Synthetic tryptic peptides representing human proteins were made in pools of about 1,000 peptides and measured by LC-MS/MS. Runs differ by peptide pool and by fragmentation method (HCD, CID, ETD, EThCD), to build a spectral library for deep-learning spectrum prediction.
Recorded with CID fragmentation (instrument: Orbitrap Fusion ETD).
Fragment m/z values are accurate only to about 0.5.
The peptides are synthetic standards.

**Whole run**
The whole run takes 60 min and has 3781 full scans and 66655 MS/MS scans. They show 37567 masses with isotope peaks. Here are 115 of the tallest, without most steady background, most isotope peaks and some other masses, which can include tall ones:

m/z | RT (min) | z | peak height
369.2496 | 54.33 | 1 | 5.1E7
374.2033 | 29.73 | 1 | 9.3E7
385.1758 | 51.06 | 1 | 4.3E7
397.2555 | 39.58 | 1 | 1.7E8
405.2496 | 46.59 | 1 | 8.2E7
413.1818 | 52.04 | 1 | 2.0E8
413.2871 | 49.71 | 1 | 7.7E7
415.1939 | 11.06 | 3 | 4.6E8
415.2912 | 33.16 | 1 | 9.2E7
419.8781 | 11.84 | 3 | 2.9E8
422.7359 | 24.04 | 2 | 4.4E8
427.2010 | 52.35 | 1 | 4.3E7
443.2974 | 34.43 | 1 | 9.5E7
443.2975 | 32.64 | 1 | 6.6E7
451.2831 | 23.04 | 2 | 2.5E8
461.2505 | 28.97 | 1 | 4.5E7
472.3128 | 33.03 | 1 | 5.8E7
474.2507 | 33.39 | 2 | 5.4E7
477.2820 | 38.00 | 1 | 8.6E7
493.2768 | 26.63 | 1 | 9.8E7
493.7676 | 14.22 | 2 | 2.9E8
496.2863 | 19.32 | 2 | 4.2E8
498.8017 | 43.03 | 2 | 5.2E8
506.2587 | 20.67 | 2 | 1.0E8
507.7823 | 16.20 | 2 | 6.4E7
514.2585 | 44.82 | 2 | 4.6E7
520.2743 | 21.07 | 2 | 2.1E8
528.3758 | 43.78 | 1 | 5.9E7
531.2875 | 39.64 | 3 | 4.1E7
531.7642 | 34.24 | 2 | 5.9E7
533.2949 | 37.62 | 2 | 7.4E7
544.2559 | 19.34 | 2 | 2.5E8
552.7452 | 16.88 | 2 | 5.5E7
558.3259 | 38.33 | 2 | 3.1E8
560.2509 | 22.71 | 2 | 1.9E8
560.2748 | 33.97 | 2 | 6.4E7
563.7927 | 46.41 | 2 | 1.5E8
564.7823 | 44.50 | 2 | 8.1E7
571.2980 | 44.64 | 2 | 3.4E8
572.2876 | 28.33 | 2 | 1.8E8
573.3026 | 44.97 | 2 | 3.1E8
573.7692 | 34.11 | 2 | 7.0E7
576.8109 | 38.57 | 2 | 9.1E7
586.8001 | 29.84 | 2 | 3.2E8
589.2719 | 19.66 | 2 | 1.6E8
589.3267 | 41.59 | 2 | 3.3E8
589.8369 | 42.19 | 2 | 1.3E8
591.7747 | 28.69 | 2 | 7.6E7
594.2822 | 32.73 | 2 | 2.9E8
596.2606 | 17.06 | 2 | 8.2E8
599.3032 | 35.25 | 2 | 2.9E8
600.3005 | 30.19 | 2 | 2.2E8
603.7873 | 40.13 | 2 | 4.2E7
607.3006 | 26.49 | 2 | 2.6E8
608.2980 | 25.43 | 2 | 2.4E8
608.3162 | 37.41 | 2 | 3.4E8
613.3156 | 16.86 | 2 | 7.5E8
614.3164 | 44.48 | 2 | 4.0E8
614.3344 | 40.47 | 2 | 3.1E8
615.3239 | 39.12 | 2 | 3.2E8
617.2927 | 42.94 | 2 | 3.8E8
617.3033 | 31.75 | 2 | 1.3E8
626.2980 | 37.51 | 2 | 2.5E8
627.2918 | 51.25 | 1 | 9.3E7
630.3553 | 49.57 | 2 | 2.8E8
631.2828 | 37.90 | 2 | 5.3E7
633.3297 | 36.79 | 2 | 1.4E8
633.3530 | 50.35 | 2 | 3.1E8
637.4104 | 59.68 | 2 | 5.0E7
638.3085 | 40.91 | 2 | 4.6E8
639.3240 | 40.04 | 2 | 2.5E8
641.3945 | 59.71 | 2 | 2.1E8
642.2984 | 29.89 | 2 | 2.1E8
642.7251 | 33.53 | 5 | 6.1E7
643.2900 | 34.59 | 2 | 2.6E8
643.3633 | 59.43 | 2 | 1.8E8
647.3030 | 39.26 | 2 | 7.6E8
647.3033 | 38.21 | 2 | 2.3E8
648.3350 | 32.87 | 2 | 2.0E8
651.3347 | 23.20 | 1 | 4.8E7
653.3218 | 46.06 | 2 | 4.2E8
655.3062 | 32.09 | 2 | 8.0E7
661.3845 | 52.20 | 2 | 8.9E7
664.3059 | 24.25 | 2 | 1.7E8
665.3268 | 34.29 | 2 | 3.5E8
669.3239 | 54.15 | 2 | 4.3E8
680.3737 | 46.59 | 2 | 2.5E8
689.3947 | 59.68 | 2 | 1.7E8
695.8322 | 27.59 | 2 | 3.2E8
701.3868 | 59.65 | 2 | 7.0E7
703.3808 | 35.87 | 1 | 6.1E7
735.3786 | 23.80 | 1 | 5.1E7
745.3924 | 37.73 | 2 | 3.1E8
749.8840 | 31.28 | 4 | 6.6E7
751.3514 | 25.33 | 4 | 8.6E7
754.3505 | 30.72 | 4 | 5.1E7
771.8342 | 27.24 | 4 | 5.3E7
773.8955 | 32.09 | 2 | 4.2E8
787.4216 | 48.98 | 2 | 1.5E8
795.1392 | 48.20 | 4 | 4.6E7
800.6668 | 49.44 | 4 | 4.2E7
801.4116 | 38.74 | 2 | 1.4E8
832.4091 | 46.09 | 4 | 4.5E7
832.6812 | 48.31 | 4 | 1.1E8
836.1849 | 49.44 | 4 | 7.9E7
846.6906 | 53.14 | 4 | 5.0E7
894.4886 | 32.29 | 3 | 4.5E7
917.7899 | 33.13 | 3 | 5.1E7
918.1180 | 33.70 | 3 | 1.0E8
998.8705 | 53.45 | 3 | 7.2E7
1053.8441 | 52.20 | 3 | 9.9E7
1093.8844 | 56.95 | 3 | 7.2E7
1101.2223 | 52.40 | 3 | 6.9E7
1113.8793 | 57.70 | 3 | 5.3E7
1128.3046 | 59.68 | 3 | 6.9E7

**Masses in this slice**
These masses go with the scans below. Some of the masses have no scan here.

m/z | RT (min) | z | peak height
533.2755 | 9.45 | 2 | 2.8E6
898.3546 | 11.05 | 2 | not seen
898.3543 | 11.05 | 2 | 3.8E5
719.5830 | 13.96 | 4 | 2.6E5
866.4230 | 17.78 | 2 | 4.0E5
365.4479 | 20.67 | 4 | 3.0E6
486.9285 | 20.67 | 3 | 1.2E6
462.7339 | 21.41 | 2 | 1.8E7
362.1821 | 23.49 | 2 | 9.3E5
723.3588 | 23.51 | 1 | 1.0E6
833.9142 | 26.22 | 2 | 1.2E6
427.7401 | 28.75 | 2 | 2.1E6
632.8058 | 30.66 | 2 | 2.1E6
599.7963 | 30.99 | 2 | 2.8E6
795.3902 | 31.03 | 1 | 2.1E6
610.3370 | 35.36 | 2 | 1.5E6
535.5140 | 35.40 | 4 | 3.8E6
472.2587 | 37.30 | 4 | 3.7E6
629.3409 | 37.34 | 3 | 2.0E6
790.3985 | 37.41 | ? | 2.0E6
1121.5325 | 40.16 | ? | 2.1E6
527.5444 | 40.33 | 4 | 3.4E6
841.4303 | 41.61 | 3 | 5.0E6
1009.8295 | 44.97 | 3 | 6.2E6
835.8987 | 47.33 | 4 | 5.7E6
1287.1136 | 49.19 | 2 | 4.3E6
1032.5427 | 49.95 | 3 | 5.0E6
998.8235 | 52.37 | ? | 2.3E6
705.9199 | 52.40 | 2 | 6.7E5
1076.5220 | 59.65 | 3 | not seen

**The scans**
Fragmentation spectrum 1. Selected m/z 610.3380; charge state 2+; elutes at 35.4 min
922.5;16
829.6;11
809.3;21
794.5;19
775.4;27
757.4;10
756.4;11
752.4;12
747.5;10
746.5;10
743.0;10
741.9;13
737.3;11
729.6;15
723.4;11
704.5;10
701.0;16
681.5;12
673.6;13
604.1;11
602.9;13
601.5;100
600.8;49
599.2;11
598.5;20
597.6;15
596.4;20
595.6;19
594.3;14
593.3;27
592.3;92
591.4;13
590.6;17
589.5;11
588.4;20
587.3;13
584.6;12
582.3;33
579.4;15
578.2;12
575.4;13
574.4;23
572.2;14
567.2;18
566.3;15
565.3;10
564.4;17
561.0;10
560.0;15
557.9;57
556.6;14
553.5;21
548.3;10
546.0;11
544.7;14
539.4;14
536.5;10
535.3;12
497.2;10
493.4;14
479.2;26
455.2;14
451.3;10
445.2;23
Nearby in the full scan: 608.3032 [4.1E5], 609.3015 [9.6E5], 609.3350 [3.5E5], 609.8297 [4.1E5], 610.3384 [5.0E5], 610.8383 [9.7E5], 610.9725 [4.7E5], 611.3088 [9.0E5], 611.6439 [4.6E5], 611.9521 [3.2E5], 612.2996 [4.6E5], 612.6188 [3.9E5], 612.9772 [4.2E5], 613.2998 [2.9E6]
Proposed sequence: TPVLQVHPLES (99%)
Ion assignments:
- 601.5: prec-H2O²⁺
- 557.9: b10²⁺
- 582.3: y5
- 775.4: b7
- 445.2: y4
- 922.5: y8
- 539.4: b5

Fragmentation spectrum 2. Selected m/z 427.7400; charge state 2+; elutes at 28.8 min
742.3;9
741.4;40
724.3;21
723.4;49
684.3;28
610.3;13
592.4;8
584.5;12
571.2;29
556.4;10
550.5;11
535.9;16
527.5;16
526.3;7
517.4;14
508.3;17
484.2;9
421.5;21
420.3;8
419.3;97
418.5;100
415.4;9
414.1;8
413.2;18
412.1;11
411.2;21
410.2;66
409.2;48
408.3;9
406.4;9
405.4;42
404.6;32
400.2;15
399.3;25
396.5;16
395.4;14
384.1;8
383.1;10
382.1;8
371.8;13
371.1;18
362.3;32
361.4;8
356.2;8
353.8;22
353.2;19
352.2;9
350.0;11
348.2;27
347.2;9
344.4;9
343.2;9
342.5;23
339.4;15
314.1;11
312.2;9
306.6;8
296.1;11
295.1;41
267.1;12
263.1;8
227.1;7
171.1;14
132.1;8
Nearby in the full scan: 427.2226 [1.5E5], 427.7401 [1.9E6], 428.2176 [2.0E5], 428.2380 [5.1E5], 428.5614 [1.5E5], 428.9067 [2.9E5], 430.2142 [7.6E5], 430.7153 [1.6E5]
Proposed sequence: LGLSHSQL (99%)
Ion assignments:
- 418.5: prec-H2O²⁺
- 723.4: b7
- 741.4: y7
- 362.3: b7²⁺ or y7-H2O²⁺
- 571.2: y5
- 684.3: y6
- 353.2: b4-H2O
- 371.1: b4 or y7²⁺
- 508.3: b5
- 171.1: b2
- 484.2: y4
- 347.2: y3
- 742.3: y7 isotope
- 132.1: y1

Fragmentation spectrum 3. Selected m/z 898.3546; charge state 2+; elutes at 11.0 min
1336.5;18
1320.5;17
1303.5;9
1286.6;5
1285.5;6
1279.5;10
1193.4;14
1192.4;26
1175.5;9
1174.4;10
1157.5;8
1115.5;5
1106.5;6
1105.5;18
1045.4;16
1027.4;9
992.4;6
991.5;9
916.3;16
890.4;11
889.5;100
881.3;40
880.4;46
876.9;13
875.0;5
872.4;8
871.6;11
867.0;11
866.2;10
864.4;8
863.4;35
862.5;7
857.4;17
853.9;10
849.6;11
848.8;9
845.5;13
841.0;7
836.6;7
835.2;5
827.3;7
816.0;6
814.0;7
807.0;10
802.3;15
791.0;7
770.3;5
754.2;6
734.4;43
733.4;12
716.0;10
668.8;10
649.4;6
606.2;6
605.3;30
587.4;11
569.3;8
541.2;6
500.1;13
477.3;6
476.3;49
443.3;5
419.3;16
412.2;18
Proposed sequence: QSDEGSSNQEEEGPRM[Oxidation] (99%)
Ion assignments:
- 889.5: prec-H2O²⁺
- 476.3: y4
- 734.4: y6
- 863.4: y7
- 605.3: y5
- 1192.4: y10
- 1105.5: y9
- 1336.5: y12
- 1320.5: b12
- 419.3: y3
- 1045.4: b10-NH3
- 916.3: b9-NH3
- 1193.4: y10 isotope
- 500.1: b5-NH3
- 733.4: y13²⁺
- 1174.4: b11-NH3 or y10-H2O
- 1279.5: y11
- 668.8: y12²⁺
- 1303.5: b12-NH3
- 991.5: y8
- 864.4: y7 isotope
- 791.0: y14²⁺
- 1106.5: y9 isotope
- 992.4: y8 isotope
- 606.2: y5 isotope
- 477.3: y4 isotope
- 443.3: b4-NH3

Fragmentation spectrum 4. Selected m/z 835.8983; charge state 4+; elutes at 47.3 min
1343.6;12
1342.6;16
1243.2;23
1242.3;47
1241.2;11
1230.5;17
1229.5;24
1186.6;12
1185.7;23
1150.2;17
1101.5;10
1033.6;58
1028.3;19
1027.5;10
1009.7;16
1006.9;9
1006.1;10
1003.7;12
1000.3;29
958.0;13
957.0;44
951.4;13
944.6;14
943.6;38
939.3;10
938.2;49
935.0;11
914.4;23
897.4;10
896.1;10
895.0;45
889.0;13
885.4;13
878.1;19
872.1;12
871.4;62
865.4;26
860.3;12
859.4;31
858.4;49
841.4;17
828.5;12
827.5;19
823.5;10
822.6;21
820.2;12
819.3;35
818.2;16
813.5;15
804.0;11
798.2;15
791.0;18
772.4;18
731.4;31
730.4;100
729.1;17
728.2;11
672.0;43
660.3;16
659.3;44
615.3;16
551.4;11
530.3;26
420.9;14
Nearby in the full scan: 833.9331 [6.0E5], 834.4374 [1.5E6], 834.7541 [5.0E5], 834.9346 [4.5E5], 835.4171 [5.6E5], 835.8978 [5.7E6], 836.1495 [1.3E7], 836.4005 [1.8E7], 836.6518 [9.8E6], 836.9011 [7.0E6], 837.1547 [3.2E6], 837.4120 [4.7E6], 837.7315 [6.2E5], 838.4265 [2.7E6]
Proposed sequence: C[Pyro-carbamidomethyl]SLEGASHLYQLLMC[Carbamidomethyl]HKTGEALQAESQAPK (65%)
Ion assignments:
- 730.4: y7
- 871.4: b23³⁺
- 858.4: y8
- 1242.3: b22²⁺
- 895.0: b24³⁺
- 659.3: y6
- 957.0: y26³⁺
- 672.0: b12²⁺
- 943.6: y17²⁺
- 731.4: y7 isotope
- 859.4: y8 isotope
- 530.3: y5
- 1229.5: b11
- 914.4: y24³⁺
- 1185.7: b21²⁺
- 878.1: y16²⁺
- 1230.5: b11 isotope
- 841.4: y8-NH3
- 1150.2: b20²⁺
- 660.3: y6 isotope
- 1342.6: b12
- 615.3: b11²⁺ or y12²⁺
- 798.2: y15²⁺
- 885.4: y23³⁺
- 1343.6: b12 isotope
- 551.4: b10²⁺
- 1101.5: b10

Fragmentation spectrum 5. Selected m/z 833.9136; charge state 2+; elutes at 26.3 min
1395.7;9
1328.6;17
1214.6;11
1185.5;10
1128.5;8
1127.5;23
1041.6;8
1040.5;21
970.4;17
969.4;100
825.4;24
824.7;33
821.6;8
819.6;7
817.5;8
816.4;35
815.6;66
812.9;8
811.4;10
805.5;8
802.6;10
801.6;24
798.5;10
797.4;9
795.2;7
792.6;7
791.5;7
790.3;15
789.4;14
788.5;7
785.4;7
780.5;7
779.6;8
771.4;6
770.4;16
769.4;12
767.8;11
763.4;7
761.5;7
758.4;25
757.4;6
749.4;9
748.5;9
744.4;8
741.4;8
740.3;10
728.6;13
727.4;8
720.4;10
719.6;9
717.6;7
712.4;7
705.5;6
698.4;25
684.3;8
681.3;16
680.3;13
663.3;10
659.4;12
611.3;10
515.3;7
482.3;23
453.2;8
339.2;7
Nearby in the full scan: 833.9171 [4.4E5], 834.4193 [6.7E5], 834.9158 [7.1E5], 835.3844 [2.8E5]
Proposed sequence: PLQNSSAPC[Carbamidomethyl]TEPLPR (99%)
Ion assignments:
- 969.4: y8
- 824.7: prec-H2O²⁺
- 698.4: b7
- 482.3: y4
- 1127.5: y10
- 1040.5: y9
- 1328.6: y12
- 970.4: y8 isotope
- 681.3: b7-NH3
- 680.3: b7-H2O
- 1214.6: y11
- 611.3: y5
- 1185.5: b11
- 1395.7: b13
- 1041.6: y9 isotope
- 1128.5: y10 isotope
- 453.2: b4
- 785.4: y14²⁺
- 795.2: b8
- 712.4: y6
- 339.2: b3

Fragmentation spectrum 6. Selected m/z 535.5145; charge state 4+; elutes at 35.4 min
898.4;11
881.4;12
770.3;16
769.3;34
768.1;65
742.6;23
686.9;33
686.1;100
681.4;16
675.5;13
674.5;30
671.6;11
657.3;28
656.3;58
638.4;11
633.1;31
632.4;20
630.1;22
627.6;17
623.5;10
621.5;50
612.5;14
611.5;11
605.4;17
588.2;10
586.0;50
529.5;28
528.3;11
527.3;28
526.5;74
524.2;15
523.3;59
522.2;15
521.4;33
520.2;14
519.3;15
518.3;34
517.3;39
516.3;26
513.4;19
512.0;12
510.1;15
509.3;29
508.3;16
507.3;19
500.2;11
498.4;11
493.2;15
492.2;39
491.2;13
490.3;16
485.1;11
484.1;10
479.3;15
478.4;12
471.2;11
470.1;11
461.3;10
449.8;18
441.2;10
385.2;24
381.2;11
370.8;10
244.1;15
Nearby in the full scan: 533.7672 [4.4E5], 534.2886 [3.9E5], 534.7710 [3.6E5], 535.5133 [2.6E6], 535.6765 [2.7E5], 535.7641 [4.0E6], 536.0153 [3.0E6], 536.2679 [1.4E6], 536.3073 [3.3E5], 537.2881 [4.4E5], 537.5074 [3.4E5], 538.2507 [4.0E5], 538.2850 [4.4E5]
Proposed sequence: PEQHIYIC[Carbamidomethyl]EAELFQHPK (99%)
Ion assignments:
- 686.1: b11²⁺ or y11²⁺
- 768.1: y12²⁺
- 656.3: y5
- 621.5: b10²⁺
- 586.0: b9²⁺
- 492.2: b4
- 521.4: b8²⁺
- 509.3: y4
- 657.3: y5 isotope
- 742.6: b12²⁺
- 630.1: y10²⁺
- 244.1: y2
- 493.2: b4 isotope
- 881.4: b7
- 381.2: y3
- 898.4: y7
- 441.2: b7²⁺
- 588.2: b5-NH3

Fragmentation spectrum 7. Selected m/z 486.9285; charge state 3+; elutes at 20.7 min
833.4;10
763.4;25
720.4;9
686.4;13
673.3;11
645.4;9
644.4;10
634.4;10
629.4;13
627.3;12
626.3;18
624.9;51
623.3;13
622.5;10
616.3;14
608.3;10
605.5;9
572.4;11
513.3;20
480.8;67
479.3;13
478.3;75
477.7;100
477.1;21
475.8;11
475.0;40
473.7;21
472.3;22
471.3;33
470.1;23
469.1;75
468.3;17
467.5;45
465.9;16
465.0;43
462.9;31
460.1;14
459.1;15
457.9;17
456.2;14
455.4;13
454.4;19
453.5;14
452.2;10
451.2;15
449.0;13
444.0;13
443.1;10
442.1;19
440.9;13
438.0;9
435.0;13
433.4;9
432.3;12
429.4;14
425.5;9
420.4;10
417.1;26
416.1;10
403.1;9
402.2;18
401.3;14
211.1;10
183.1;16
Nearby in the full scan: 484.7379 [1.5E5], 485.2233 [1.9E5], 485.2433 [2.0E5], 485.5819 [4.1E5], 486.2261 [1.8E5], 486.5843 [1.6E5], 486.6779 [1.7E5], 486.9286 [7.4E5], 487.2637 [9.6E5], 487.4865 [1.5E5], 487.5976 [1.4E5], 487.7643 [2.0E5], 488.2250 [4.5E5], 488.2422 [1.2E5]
Proposed sequence: PIHQDELLAHTGK (99%)
Ion assignments:
- 624.9: y11²⁺
- 465.0: b8-H2O²⁺
- 417.1: y11³⁺ or b7²⁺
- 473.7: b8²⁺
- 513.3: y5
- 442.1: y4
- 626.3: y6
- 183.1: a2
- 435.0: y8²⁺
- 833.4: b7
- 211.1: b2
- 720.4: b6

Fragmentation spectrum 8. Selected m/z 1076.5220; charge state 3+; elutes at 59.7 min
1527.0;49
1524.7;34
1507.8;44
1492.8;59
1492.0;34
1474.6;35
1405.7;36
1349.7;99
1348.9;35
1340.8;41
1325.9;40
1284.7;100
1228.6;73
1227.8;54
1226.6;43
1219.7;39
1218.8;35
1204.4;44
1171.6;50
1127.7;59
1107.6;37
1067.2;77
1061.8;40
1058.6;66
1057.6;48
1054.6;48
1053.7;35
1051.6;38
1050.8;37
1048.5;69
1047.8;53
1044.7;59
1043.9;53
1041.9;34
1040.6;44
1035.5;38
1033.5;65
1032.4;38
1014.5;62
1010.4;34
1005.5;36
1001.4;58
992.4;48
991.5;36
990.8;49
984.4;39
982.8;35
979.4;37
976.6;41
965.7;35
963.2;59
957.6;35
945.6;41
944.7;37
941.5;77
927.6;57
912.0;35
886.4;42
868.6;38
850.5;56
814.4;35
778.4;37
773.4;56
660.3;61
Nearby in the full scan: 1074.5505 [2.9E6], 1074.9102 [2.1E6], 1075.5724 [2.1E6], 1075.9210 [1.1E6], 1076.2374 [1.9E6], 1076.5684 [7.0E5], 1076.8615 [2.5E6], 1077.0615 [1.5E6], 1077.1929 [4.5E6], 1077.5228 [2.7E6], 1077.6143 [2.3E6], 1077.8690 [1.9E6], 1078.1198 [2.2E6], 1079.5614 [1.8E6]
Proposed sequence: EHGPNTDPSGSYYSPMPAIVLQILEENIR (90%)
Ion assignments:
- 1284.7: b24²⁺
- 1014.5: y8
- 660.3: y5
- 1127.7: y9
- 1001.4: b19²⁺
- 773.4: y6
- 1171.6: b22²⁺
- 992.4: b10
- 1507.8: y13
- 1226.6: y10
- 886.4: y7
- 868.6: y15²⁺
- 1107.6: b21²⁺
- 912.0: y16²⁺

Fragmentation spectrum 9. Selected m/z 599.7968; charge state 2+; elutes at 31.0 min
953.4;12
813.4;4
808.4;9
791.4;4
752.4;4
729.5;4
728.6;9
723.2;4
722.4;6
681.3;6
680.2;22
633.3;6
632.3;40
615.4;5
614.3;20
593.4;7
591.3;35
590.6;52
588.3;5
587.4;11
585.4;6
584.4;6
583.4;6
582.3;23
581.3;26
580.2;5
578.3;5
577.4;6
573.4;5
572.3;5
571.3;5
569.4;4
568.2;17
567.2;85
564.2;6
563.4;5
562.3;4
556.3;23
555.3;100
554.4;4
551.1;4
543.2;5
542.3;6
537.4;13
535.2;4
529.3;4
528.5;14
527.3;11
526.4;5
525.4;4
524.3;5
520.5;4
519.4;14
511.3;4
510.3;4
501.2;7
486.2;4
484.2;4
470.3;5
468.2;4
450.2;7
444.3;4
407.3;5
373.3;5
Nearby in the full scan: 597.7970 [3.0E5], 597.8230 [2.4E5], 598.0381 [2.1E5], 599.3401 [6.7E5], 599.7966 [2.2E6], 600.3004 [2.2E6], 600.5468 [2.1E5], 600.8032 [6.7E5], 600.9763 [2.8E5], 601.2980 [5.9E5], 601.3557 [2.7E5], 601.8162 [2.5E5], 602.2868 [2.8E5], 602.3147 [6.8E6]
Proposed sequence: AATFQLPGHQE (99%)
Ion assignments:
- 555.3: y10-H2O²⁺
- 567.2: y5
- 590.6: prec-H2O²⁺
- 632.3: b6
- 680.2: y6
- 614.3: b6-H2O
- 568.2: y5 isotope
- 519.4: b5
- 808.4: y7
- 501.2: b5-H2O
- 681.3: y6 isotope
- 633.3: b6 isotope
- 373.3: b4-H2O
- 470.3: y4
- 520.5: b5 isotope

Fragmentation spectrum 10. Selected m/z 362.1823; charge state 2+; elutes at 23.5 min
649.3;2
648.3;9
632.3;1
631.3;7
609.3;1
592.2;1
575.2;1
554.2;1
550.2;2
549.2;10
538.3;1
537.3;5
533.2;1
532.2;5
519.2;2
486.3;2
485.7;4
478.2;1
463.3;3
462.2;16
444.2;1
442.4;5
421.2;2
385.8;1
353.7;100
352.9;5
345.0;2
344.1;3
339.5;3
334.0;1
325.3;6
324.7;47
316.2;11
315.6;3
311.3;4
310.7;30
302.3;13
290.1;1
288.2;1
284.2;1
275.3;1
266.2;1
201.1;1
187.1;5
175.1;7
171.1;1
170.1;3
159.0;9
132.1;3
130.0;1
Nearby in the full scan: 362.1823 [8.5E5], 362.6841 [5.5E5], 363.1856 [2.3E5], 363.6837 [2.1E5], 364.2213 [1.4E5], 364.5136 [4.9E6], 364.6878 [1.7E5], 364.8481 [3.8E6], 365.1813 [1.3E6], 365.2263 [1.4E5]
Proposed sequence: WPHGAVG (99%)
Ion assignments:
- 324.7: b6²⁺
- 549.2: b5
- 648.3: b6
- 175.1: y2
- 537.3: y6
- 421.2: b3
- 550.2: b5 isotope
- 649.3: b6 isotope
- 538.3: y6 isotope

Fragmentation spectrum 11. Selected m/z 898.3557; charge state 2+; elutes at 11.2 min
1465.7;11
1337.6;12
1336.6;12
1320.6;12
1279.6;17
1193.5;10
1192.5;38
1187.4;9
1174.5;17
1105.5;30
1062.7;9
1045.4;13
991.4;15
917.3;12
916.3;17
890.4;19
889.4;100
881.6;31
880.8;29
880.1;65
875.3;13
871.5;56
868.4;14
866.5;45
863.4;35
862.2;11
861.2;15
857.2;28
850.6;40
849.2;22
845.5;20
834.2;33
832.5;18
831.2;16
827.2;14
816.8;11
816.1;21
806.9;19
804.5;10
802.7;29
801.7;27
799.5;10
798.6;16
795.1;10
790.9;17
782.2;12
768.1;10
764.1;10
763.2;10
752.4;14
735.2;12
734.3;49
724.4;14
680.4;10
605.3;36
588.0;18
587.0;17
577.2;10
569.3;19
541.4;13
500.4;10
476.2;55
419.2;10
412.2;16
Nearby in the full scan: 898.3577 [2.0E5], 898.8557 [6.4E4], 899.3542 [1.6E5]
Same precursor as scan 3 and at about the same time. The peaks in common include scan 3's y6, y7, y8, y9, y10, y11, y12 and y14²⁺.
Proposed sequence: QSDEGSSNQEEEGPRM[Oxidation] (99%)
Ion assignments:
- 889.4: prec-H2O²⁺
- 476.2: y4
- 734.3: y6
- 1192.5: y10
- 605.3: y5
- 863.4: y7
- 834.2: y15²⁺
- 1105.5: y9
- 1279.6: y11
- 916.3: b9-NH3
- 790.9: y14²⁺
- 991.4: y8
- 1045.4: b10-NH3
- 1320.6: b12
- 735.2: y6 isotope
- 917.3: b9-NH3 isotope
- 1336.6: y12
- 1465.7: y13
- 1193.5: y10 isotope
- 419.2: y3

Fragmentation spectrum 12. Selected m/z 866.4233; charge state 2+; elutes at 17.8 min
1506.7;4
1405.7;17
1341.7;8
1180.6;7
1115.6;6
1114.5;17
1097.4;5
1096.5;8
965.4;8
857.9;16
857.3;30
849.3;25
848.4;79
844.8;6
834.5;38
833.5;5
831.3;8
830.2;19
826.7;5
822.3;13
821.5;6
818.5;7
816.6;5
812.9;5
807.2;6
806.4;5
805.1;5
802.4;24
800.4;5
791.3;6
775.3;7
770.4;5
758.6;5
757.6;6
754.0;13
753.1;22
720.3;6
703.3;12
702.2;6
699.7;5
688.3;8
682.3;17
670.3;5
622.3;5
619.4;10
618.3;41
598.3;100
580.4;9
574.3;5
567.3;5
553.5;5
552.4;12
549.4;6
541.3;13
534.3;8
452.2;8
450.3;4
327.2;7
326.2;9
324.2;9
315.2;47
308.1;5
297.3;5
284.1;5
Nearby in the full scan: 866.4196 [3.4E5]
Proposed sequence: PQTPQSQM[Oxidation]SLPASSEK (90%)
Ion assignments:
- 618.3: y6
- 857.3: prec-H2O²⁺
- 1405.7: y13
- 1114.5: b10
- 703.3: y13²⁺
- 552.4: b5
- 619.4: y6 isotope
- 534.3: b5-H2O
- 965.4: y9
- 1096.5: b10-H2O
- 1341.7: a13
- 1180.6: y11
- 818.5: y8
- 1115.6: b10 isotope
- 800.4: y8-H2O
- 1097.4: b10-H2O isotope
- 622.3: b6-NH3
- 553.5: b5 isotope
- 450.3: y4
- 1506.7: y14

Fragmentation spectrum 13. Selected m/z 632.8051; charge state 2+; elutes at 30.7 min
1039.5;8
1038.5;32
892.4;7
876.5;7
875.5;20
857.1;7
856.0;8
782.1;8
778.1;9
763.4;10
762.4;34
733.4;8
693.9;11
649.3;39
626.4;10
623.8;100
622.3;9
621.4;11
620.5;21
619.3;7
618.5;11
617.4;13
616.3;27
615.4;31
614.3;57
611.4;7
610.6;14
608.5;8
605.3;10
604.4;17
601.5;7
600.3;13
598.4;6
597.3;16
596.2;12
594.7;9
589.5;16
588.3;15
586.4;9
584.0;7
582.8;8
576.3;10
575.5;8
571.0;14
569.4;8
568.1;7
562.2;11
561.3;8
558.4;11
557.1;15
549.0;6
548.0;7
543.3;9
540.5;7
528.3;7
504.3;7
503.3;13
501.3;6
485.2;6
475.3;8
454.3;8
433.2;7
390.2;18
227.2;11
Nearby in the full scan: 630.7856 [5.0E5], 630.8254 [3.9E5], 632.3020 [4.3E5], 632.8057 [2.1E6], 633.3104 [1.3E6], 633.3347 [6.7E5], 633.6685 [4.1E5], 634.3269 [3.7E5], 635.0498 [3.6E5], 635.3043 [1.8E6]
Proposed sequence: PEYLLSEEER (99%)
Ion assignments:
- 623.8: prec-H2O²⁺
- 649.3: y5
- 762.4: y6
- 1038.5: y8
- 875.5: y7
- 390.2: b3
- 503.3: b4
- 562.2: y4
- 227.2: b2
- 763.4: y6 isotope
- 1039.5: y8 isotope
- 475.3: a4
- 433.2: y3
- 876.5: y7 isotope
- 485.2: b4-H2O

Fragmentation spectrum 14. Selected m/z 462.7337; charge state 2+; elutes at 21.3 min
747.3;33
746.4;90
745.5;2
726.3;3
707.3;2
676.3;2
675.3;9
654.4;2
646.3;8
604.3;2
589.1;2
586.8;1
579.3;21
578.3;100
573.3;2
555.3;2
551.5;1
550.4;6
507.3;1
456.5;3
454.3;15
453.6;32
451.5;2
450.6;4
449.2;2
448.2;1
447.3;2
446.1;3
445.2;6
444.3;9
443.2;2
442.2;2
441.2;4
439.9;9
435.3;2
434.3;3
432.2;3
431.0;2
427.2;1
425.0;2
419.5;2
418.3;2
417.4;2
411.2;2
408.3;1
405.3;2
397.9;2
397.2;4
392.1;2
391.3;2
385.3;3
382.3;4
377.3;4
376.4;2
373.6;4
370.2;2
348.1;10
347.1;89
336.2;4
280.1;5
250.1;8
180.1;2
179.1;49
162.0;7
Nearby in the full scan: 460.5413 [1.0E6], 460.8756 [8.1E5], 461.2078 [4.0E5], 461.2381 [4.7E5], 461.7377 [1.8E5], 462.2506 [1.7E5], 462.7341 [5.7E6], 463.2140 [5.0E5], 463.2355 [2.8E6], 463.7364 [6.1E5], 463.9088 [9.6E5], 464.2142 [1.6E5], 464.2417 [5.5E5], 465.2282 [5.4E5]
Proposed sequence: VVHELPAC[Carbamidomethyl] (99%)
Ion assignments:
- 578.3: b5
- 746.4: b7
- 347.1: y3
- 179.1: y1
- 747.3: b7 isotope
- 453.6: prec-H2O²⁺
- 579.3: b5 isotope
- 675.3: b6
- 250.1: y2
- 550.4: a5
- 336.2: b3
- 726.3: y6
- 676.3: b6 isotope

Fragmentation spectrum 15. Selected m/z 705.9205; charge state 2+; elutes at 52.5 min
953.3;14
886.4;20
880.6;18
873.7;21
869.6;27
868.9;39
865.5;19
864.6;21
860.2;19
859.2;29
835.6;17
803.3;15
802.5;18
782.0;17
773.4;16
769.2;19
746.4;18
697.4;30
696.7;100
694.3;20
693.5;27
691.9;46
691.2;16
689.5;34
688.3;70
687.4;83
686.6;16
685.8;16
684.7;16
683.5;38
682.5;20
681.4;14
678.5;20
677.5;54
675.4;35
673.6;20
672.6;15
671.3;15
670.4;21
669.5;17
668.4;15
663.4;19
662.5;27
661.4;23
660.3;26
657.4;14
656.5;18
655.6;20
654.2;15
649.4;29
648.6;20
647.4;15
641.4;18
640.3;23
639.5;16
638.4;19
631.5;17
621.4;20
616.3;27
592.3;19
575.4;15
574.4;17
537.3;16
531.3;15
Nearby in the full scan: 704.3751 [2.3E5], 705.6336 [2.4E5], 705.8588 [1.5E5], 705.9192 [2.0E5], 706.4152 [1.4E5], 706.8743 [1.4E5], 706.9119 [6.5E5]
Proposed sequence: AIVLQILEENIR (30%)
Ion assignments:
- 696.7: prec-H2O²⁺
- 660.3: y5
- 886.4: y7
- 638.4: b6
- 880.6: b8
- 773.4: y6
- 531.3: y4

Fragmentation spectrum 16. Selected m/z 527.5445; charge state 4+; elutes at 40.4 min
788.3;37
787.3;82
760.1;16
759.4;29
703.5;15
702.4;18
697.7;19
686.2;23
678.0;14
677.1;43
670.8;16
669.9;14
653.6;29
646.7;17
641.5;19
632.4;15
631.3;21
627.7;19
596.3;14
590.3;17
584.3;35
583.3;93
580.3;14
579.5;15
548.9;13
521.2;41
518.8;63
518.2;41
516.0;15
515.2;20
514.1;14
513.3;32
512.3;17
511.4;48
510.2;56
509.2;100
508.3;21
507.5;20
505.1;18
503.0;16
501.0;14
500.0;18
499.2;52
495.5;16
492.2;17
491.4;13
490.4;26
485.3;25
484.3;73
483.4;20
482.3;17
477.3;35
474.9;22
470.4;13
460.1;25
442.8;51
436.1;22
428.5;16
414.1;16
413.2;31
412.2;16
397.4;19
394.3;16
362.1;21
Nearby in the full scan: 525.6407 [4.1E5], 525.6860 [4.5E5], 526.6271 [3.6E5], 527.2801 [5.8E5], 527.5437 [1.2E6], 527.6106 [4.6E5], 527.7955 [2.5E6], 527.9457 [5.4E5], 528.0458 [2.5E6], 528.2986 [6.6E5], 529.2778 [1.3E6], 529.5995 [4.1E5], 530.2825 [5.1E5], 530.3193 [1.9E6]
Proposed sequence: PELHIFQIKGEIANQLEK (99%)
Ion assignments:
- 477.3: b4
- 759.4: y13²⁺
- 686.2: y12²⁺
- 631.3: y5
- 702.4: y6
- 590.3: b5 or y15³⁺

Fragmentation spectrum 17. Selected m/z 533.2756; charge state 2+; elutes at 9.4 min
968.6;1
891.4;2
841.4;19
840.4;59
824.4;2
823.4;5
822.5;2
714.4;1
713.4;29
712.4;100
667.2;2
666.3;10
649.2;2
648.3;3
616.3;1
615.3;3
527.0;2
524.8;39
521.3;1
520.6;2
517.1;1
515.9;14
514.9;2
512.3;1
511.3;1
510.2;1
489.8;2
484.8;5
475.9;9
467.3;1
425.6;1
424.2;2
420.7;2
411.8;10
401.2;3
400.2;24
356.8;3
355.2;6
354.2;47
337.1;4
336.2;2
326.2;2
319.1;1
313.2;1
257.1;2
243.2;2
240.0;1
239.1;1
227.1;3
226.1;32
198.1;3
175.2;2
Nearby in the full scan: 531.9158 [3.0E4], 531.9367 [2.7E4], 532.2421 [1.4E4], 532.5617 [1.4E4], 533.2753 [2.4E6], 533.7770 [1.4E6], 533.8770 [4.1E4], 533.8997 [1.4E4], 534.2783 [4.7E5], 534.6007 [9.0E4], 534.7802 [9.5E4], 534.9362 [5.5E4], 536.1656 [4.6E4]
Proposed sequence: PQQPSQPQR (99%)
Ion assignments:
- 712.4: y6
- 840.4: y7
- 354.2: b3
- 226.1: b2
- 713.4: y6 isotope
- 400.2: y3
- 841.4: y7 isotope
- 666.3: b6
- 411.8: y7-H2O²⁺
- 475.9: y8-H2O²⁺
- 355.2: b3 isotope
- 823.4: y7-NH3
- 484.8: y8²⁺
- 337.1: b3-NH3
- 401.2: y3 isotope
- 198.1: a2
- 648.3: b6-H2O
- 615.3: y5
- 356.8: y6²⁺
- 336.2: b3-H2O
- 667.2: b6 isotope
- 326.2: a3
- 891.4: b8
- 824.4: y7-NH3 isotope
- 616.3: y5 isotope

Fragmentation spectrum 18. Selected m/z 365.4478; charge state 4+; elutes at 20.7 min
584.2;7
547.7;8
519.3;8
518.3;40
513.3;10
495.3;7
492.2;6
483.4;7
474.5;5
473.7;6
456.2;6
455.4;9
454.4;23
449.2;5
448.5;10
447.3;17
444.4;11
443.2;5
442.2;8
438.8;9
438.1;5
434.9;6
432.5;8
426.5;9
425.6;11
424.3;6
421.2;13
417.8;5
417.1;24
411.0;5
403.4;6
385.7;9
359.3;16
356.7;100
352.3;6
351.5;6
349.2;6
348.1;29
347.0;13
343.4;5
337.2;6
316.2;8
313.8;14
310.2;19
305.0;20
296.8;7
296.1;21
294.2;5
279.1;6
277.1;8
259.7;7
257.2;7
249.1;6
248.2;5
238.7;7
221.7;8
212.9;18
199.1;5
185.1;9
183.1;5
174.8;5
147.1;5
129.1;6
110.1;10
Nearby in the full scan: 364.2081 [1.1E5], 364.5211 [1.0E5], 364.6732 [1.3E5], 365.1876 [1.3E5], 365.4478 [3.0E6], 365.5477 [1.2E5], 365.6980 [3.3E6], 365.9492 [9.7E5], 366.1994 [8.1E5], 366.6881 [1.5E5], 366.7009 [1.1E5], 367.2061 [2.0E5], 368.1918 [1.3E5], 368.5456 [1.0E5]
Proposed sequence: PIHQDELLAHTGK (99%)
Ion assignments:
- 348.1: b3
- 417.1: b7²⁺ or y11³⁺
- 296.1: b5²⁺
- 305.0: y3
- 313.8: y6²⁺
- 513.3: y5
- 110.1: imm. H
- 385.7: b10³⁺
- 442.2: y4
- 221.7: y4²⁺
- 183.1: a2
- 147.1: y1

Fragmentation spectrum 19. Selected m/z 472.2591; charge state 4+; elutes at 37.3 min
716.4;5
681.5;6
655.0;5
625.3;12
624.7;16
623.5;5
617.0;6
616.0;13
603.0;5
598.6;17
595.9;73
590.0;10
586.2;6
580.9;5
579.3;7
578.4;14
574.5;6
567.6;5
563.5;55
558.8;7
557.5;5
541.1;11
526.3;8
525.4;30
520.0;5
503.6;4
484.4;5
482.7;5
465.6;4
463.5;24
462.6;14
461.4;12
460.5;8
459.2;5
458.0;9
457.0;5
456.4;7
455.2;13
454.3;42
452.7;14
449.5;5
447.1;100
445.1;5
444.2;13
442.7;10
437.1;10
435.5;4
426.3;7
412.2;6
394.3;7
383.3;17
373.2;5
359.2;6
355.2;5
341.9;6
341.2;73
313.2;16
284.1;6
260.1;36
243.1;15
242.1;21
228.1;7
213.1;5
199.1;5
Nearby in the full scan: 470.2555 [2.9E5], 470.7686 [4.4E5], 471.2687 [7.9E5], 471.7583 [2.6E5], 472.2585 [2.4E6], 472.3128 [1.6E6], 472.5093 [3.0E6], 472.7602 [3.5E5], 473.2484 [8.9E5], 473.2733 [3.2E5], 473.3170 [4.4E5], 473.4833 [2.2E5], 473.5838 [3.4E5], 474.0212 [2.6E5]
Proposed sequence: TPLEHLDLSQNLLQHK (99%)
Ion assignments:
- 595.9: y15³⁺
- 563.5: y14³⁺
- 525.4: y4
- 598.6: y10²⁺
- 624.7: b11²⁺
- 578.4: b5
- 616.0: b11-H2O²⁺
- 541.1: y9²⁺
- 437.1: y11³⁺
- 460.5: b8²⁺
- 526.3: y4 isotope
- 412.2: y3
- 655.0: y11²⁺
- 199.1: b2
- 484.4: y8²⁺

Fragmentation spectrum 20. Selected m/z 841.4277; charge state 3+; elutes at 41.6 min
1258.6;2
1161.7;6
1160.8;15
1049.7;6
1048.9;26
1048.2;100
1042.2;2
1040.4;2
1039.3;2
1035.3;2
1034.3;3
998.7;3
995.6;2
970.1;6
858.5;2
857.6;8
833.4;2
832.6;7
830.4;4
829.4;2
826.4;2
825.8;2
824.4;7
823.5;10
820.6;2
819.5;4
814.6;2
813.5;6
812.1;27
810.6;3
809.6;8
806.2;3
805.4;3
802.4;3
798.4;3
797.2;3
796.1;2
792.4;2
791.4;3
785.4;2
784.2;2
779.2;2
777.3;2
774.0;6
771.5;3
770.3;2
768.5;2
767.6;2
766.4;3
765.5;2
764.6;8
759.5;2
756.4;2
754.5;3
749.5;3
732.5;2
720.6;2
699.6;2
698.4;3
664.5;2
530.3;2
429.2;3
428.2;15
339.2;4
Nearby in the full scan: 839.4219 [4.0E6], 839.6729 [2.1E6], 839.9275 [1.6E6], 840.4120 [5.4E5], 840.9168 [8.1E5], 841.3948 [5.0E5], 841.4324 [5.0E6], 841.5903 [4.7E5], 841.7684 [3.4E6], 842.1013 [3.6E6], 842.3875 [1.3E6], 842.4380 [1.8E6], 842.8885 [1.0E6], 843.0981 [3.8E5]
Proposed sequence: TALSNSPHSRYLAEWPQGVPQLA (90%)
Ion assignments:
- 1048.2: b19²⁺
- 812.1: b22³⁺
- 428.2: y4
- 1160.8: b21²⁺
- 809.6: y8
- 764.6: b14²⁺
- 970.1: b17²⁺
- 810.6: y8 isotope
- 429.2: y4 isotope
- 998.7: b18²⁺
- 995.6: y9

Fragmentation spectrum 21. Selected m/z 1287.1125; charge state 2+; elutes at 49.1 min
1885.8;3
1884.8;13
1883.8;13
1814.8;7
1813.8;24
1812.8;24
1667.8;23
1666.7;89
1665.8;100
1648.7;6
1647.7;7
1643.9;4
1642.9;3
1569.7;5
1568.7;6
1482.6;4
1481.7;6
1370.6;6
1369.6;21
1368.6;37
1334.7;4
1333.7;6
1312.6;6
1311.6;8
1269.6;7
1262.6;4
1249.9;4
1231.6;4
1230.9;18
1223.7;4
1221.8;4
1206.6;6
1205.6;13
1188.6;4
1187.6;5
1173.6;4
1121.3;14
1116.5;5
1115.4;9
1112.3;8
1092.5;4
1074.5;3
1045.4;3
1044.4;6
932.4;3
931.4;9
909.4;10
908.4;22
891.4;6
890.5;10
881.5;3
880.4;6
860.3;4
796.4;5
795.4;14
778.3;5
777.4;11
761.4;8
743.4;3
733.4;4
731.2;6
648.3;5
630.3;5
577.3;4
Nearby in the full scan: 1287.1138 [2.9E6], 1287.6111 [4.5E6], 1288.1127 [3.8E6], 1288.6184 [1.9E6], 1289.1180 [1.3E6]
Proposed sequence: IPGTSAYAFPSLGPVALAEHTC[Carbamidomethyl]PC[Carbamidomethyl]G (99%)
Ion assignments:
- 1665.8: y16
- 1666.7: y16 isotope
- 1368.6: y13
- 1813.8: y17 isotope
- 1812.8: y17
- 908.4: b9
- 1369.6: y13 isotope
- 1230.9: y24²⁺
- 1121.3: b22²⁺
- 1884.8: y18 isotope
- 1205.6: b12
- 1883.8: y18
- 890.5: b9-H2O
- 909.4: b9 isotope
- 1115.4: y10
- 931.4: y8
- 1311.6: y12
- 761.4: b8
- 1647.7: y16-H2O
- 1206.6: b12 isotope
- 1648.7: y16-H2O isotope
- 1312.6: y12 isotope
- 731.2: y6
- 1044.4: y9
- 1568.7: y15
- 1481.7: y14
- 880.4: a9
- 1569.7: y15 isotope
- 1187.6: b12-H2O
- 1116.5: y10 isotope
- 1482.6: y14 isotope
- 1262.6: b13
- 860.3: y7
- 733.4: a8
- 1092.5: b11
- 1643.9: b17 isotope
- 743.4: b8-H2O
- 1642.9: b17
- 1074.5: b11-H2O
- 932.4: y8 isotope
- 1045.4: y9 isotope

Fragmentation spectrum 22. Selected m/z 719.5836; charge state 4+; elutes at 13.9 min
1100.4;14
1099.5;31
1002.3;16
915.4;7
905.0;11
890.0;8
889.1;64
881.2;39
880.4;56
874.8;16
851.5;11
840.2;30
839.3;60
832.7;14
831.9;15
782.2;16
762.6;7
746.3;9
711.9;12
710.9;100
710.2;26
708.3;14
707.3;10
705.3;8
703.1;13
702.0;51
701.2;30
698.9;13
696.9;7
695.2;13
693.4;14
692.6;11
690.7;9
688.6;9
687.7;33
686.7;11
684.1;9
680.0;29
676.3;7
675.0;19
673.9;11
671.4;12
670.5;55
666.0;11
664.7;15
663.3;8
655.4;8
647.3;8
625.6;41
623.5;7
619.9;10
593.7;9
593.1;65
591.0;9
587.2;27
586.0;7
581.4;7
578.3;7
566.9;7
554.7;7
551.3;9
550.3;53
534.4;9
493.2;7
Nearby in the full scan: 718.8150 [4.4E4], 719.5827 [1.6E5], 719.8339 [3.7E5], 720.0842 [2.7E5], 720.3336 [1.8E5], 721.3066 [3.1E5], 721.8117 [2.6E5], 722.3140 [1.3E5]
Proposed sequence: VHSSLHRHIISHSGNNPYGC[Carbamidomethyl]EEC[Carbamidomethyl]GK (99%)
Ion assignments:
- 593.1: b16³⁺
- 889.1: b16²⁺
- 839.3: y7
- 550.3: y9²⁺
- 625.6: b17³⁺
- 1099.5: y9
- 840.2: y7 isotope
- 782.2: y6
- 1002.3: y8
- 831.9: b15²⁺
- 1100.4: y9 isotope
- 905.0: y16²⁺
- 591.0: b10²⁺
- 534.4: b9²⁺
- 493.2: y4

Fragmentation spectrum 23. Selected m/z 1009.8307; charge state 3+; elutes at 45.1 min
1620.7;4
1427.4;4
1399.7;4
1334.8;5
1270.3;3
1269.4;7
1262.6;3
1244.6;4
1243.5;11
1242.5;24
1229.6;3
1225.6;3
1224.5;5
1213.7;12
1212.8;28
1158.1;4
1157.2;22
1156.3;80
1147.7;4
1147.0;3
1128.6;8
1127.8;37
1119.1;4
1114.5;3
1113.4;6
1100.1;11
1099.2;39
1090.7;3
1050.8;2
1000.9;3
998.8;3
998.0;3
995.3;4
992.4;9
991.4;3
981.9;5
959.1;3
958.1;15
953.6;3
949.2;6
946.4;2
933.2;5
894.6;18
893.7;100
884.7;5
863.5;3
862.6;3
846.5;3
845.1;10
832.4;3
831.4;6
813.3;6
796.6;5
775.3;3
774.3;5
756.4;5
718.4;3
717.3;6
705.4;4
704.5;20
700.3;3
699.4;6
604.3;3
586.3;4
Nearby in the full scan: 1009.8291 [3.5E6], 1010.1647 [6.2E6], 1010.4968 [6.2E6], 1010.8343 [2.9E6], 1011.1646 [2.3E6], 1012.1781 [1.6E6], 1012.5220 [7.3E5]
Proposed sequence: TEEMLLGGPGQEPPPSPSLDDYVRSISR (98%)
Ion assignments:
- 893.7: y16²⁺
- 1156.3: y22²⁺ or b22²⁺
- 1099.2: y20²⁺
- 1127.8: y21²⁺
- 1212.8: y23²⁺
- 1242.5: b12
- 704.5: y12²⁺
- 958.1: y17²⁺
- 1243.5: b12 isotope
- 845.1: y15²⁺
- 831.4: b8
- 1334.8: y25²⁺
- 774.3: b7
- 756.4: b7-H2O
- 1224.5: b12-H2O
- 586.3: b5-H2O
- 1620.7: b16
- 1427.4: b27²⁺
- 1225.6: b12-H2O isotope
- 775.3: b7 isotope
- 832.4: b8 isotope
- 604.3: b5

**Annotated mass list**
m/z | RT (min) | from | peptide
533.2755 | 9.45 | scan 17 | PQQPSQPQR
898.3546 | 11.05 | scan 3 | QSDEGSSNQEEEGPRM[Oxidation]
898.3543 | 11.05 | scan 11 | QSDEGSSNQEEEGPRM[Oxidation]
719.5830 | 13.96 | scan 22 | VHSSLHRHIISHSGNNPYGC[Carbamidomethyl]EEC[Carbamidomethyl]GK
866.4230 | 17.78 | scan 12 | PQTPQSQM[Oxidation]SLPASSEK
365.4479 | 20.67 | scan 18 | PIHQDELLAHTGK
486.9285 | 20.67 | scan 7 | PIHQDELLAHTGK
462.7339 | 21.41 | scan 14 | VVHELPAC[Carbamidomethyl]
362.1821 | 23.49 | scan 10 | WPHGAVG
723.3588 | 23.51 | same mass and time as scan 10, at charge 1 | WPHGAVG
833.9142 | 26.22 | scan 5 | PLQNSSAPC[Carbamidomethyl]TEPLPR
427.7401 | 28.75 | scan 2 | LGLSHSQL
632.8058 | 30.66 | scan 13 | PEYLLSEEER
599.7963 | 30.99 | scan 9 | AATFQLPGHQE
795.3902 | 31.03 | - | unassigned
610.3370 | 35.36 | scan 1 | TPVLQVHPLES
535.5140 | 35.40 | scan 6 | PEQHIYIC[Carbamidomethyl]EAELFQHPK
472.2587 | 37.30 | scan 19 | TPLEHLDLSQNLLQHK
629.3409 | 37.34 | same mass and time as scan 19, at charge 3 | TPLEHLDLSQNLLQHK
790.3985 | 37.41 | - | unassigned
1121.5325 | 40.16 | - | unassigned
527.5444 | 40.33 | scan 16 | PELHIFQIKGEIANQLEK
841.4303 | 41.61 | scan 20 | TALSNSPHSRYLAEWPQGVPQLA
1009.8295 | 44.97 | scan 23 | TEEMLLGGPGQEPPPSPSLDDYVRSISR
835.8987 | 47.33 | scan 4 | C[Pyro-carbamidomethyl]SLEGASHLYQLLMC[Carbamidomethyl]HKTGEALQAESQAPK (uncertain)
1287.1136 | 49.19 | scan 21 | IPGTSAYAFPSLGPVALAEHTC[Carbamidomethyl]PC[Carbamidomethyl]G
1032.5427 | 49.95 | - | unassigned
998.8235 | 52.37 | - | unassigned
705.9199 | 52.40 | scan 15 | AIVLQILEENIR (only a guess)
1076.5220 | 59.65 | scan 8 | EHGPNTDPSGSYYSPMPAIVLQILEENIR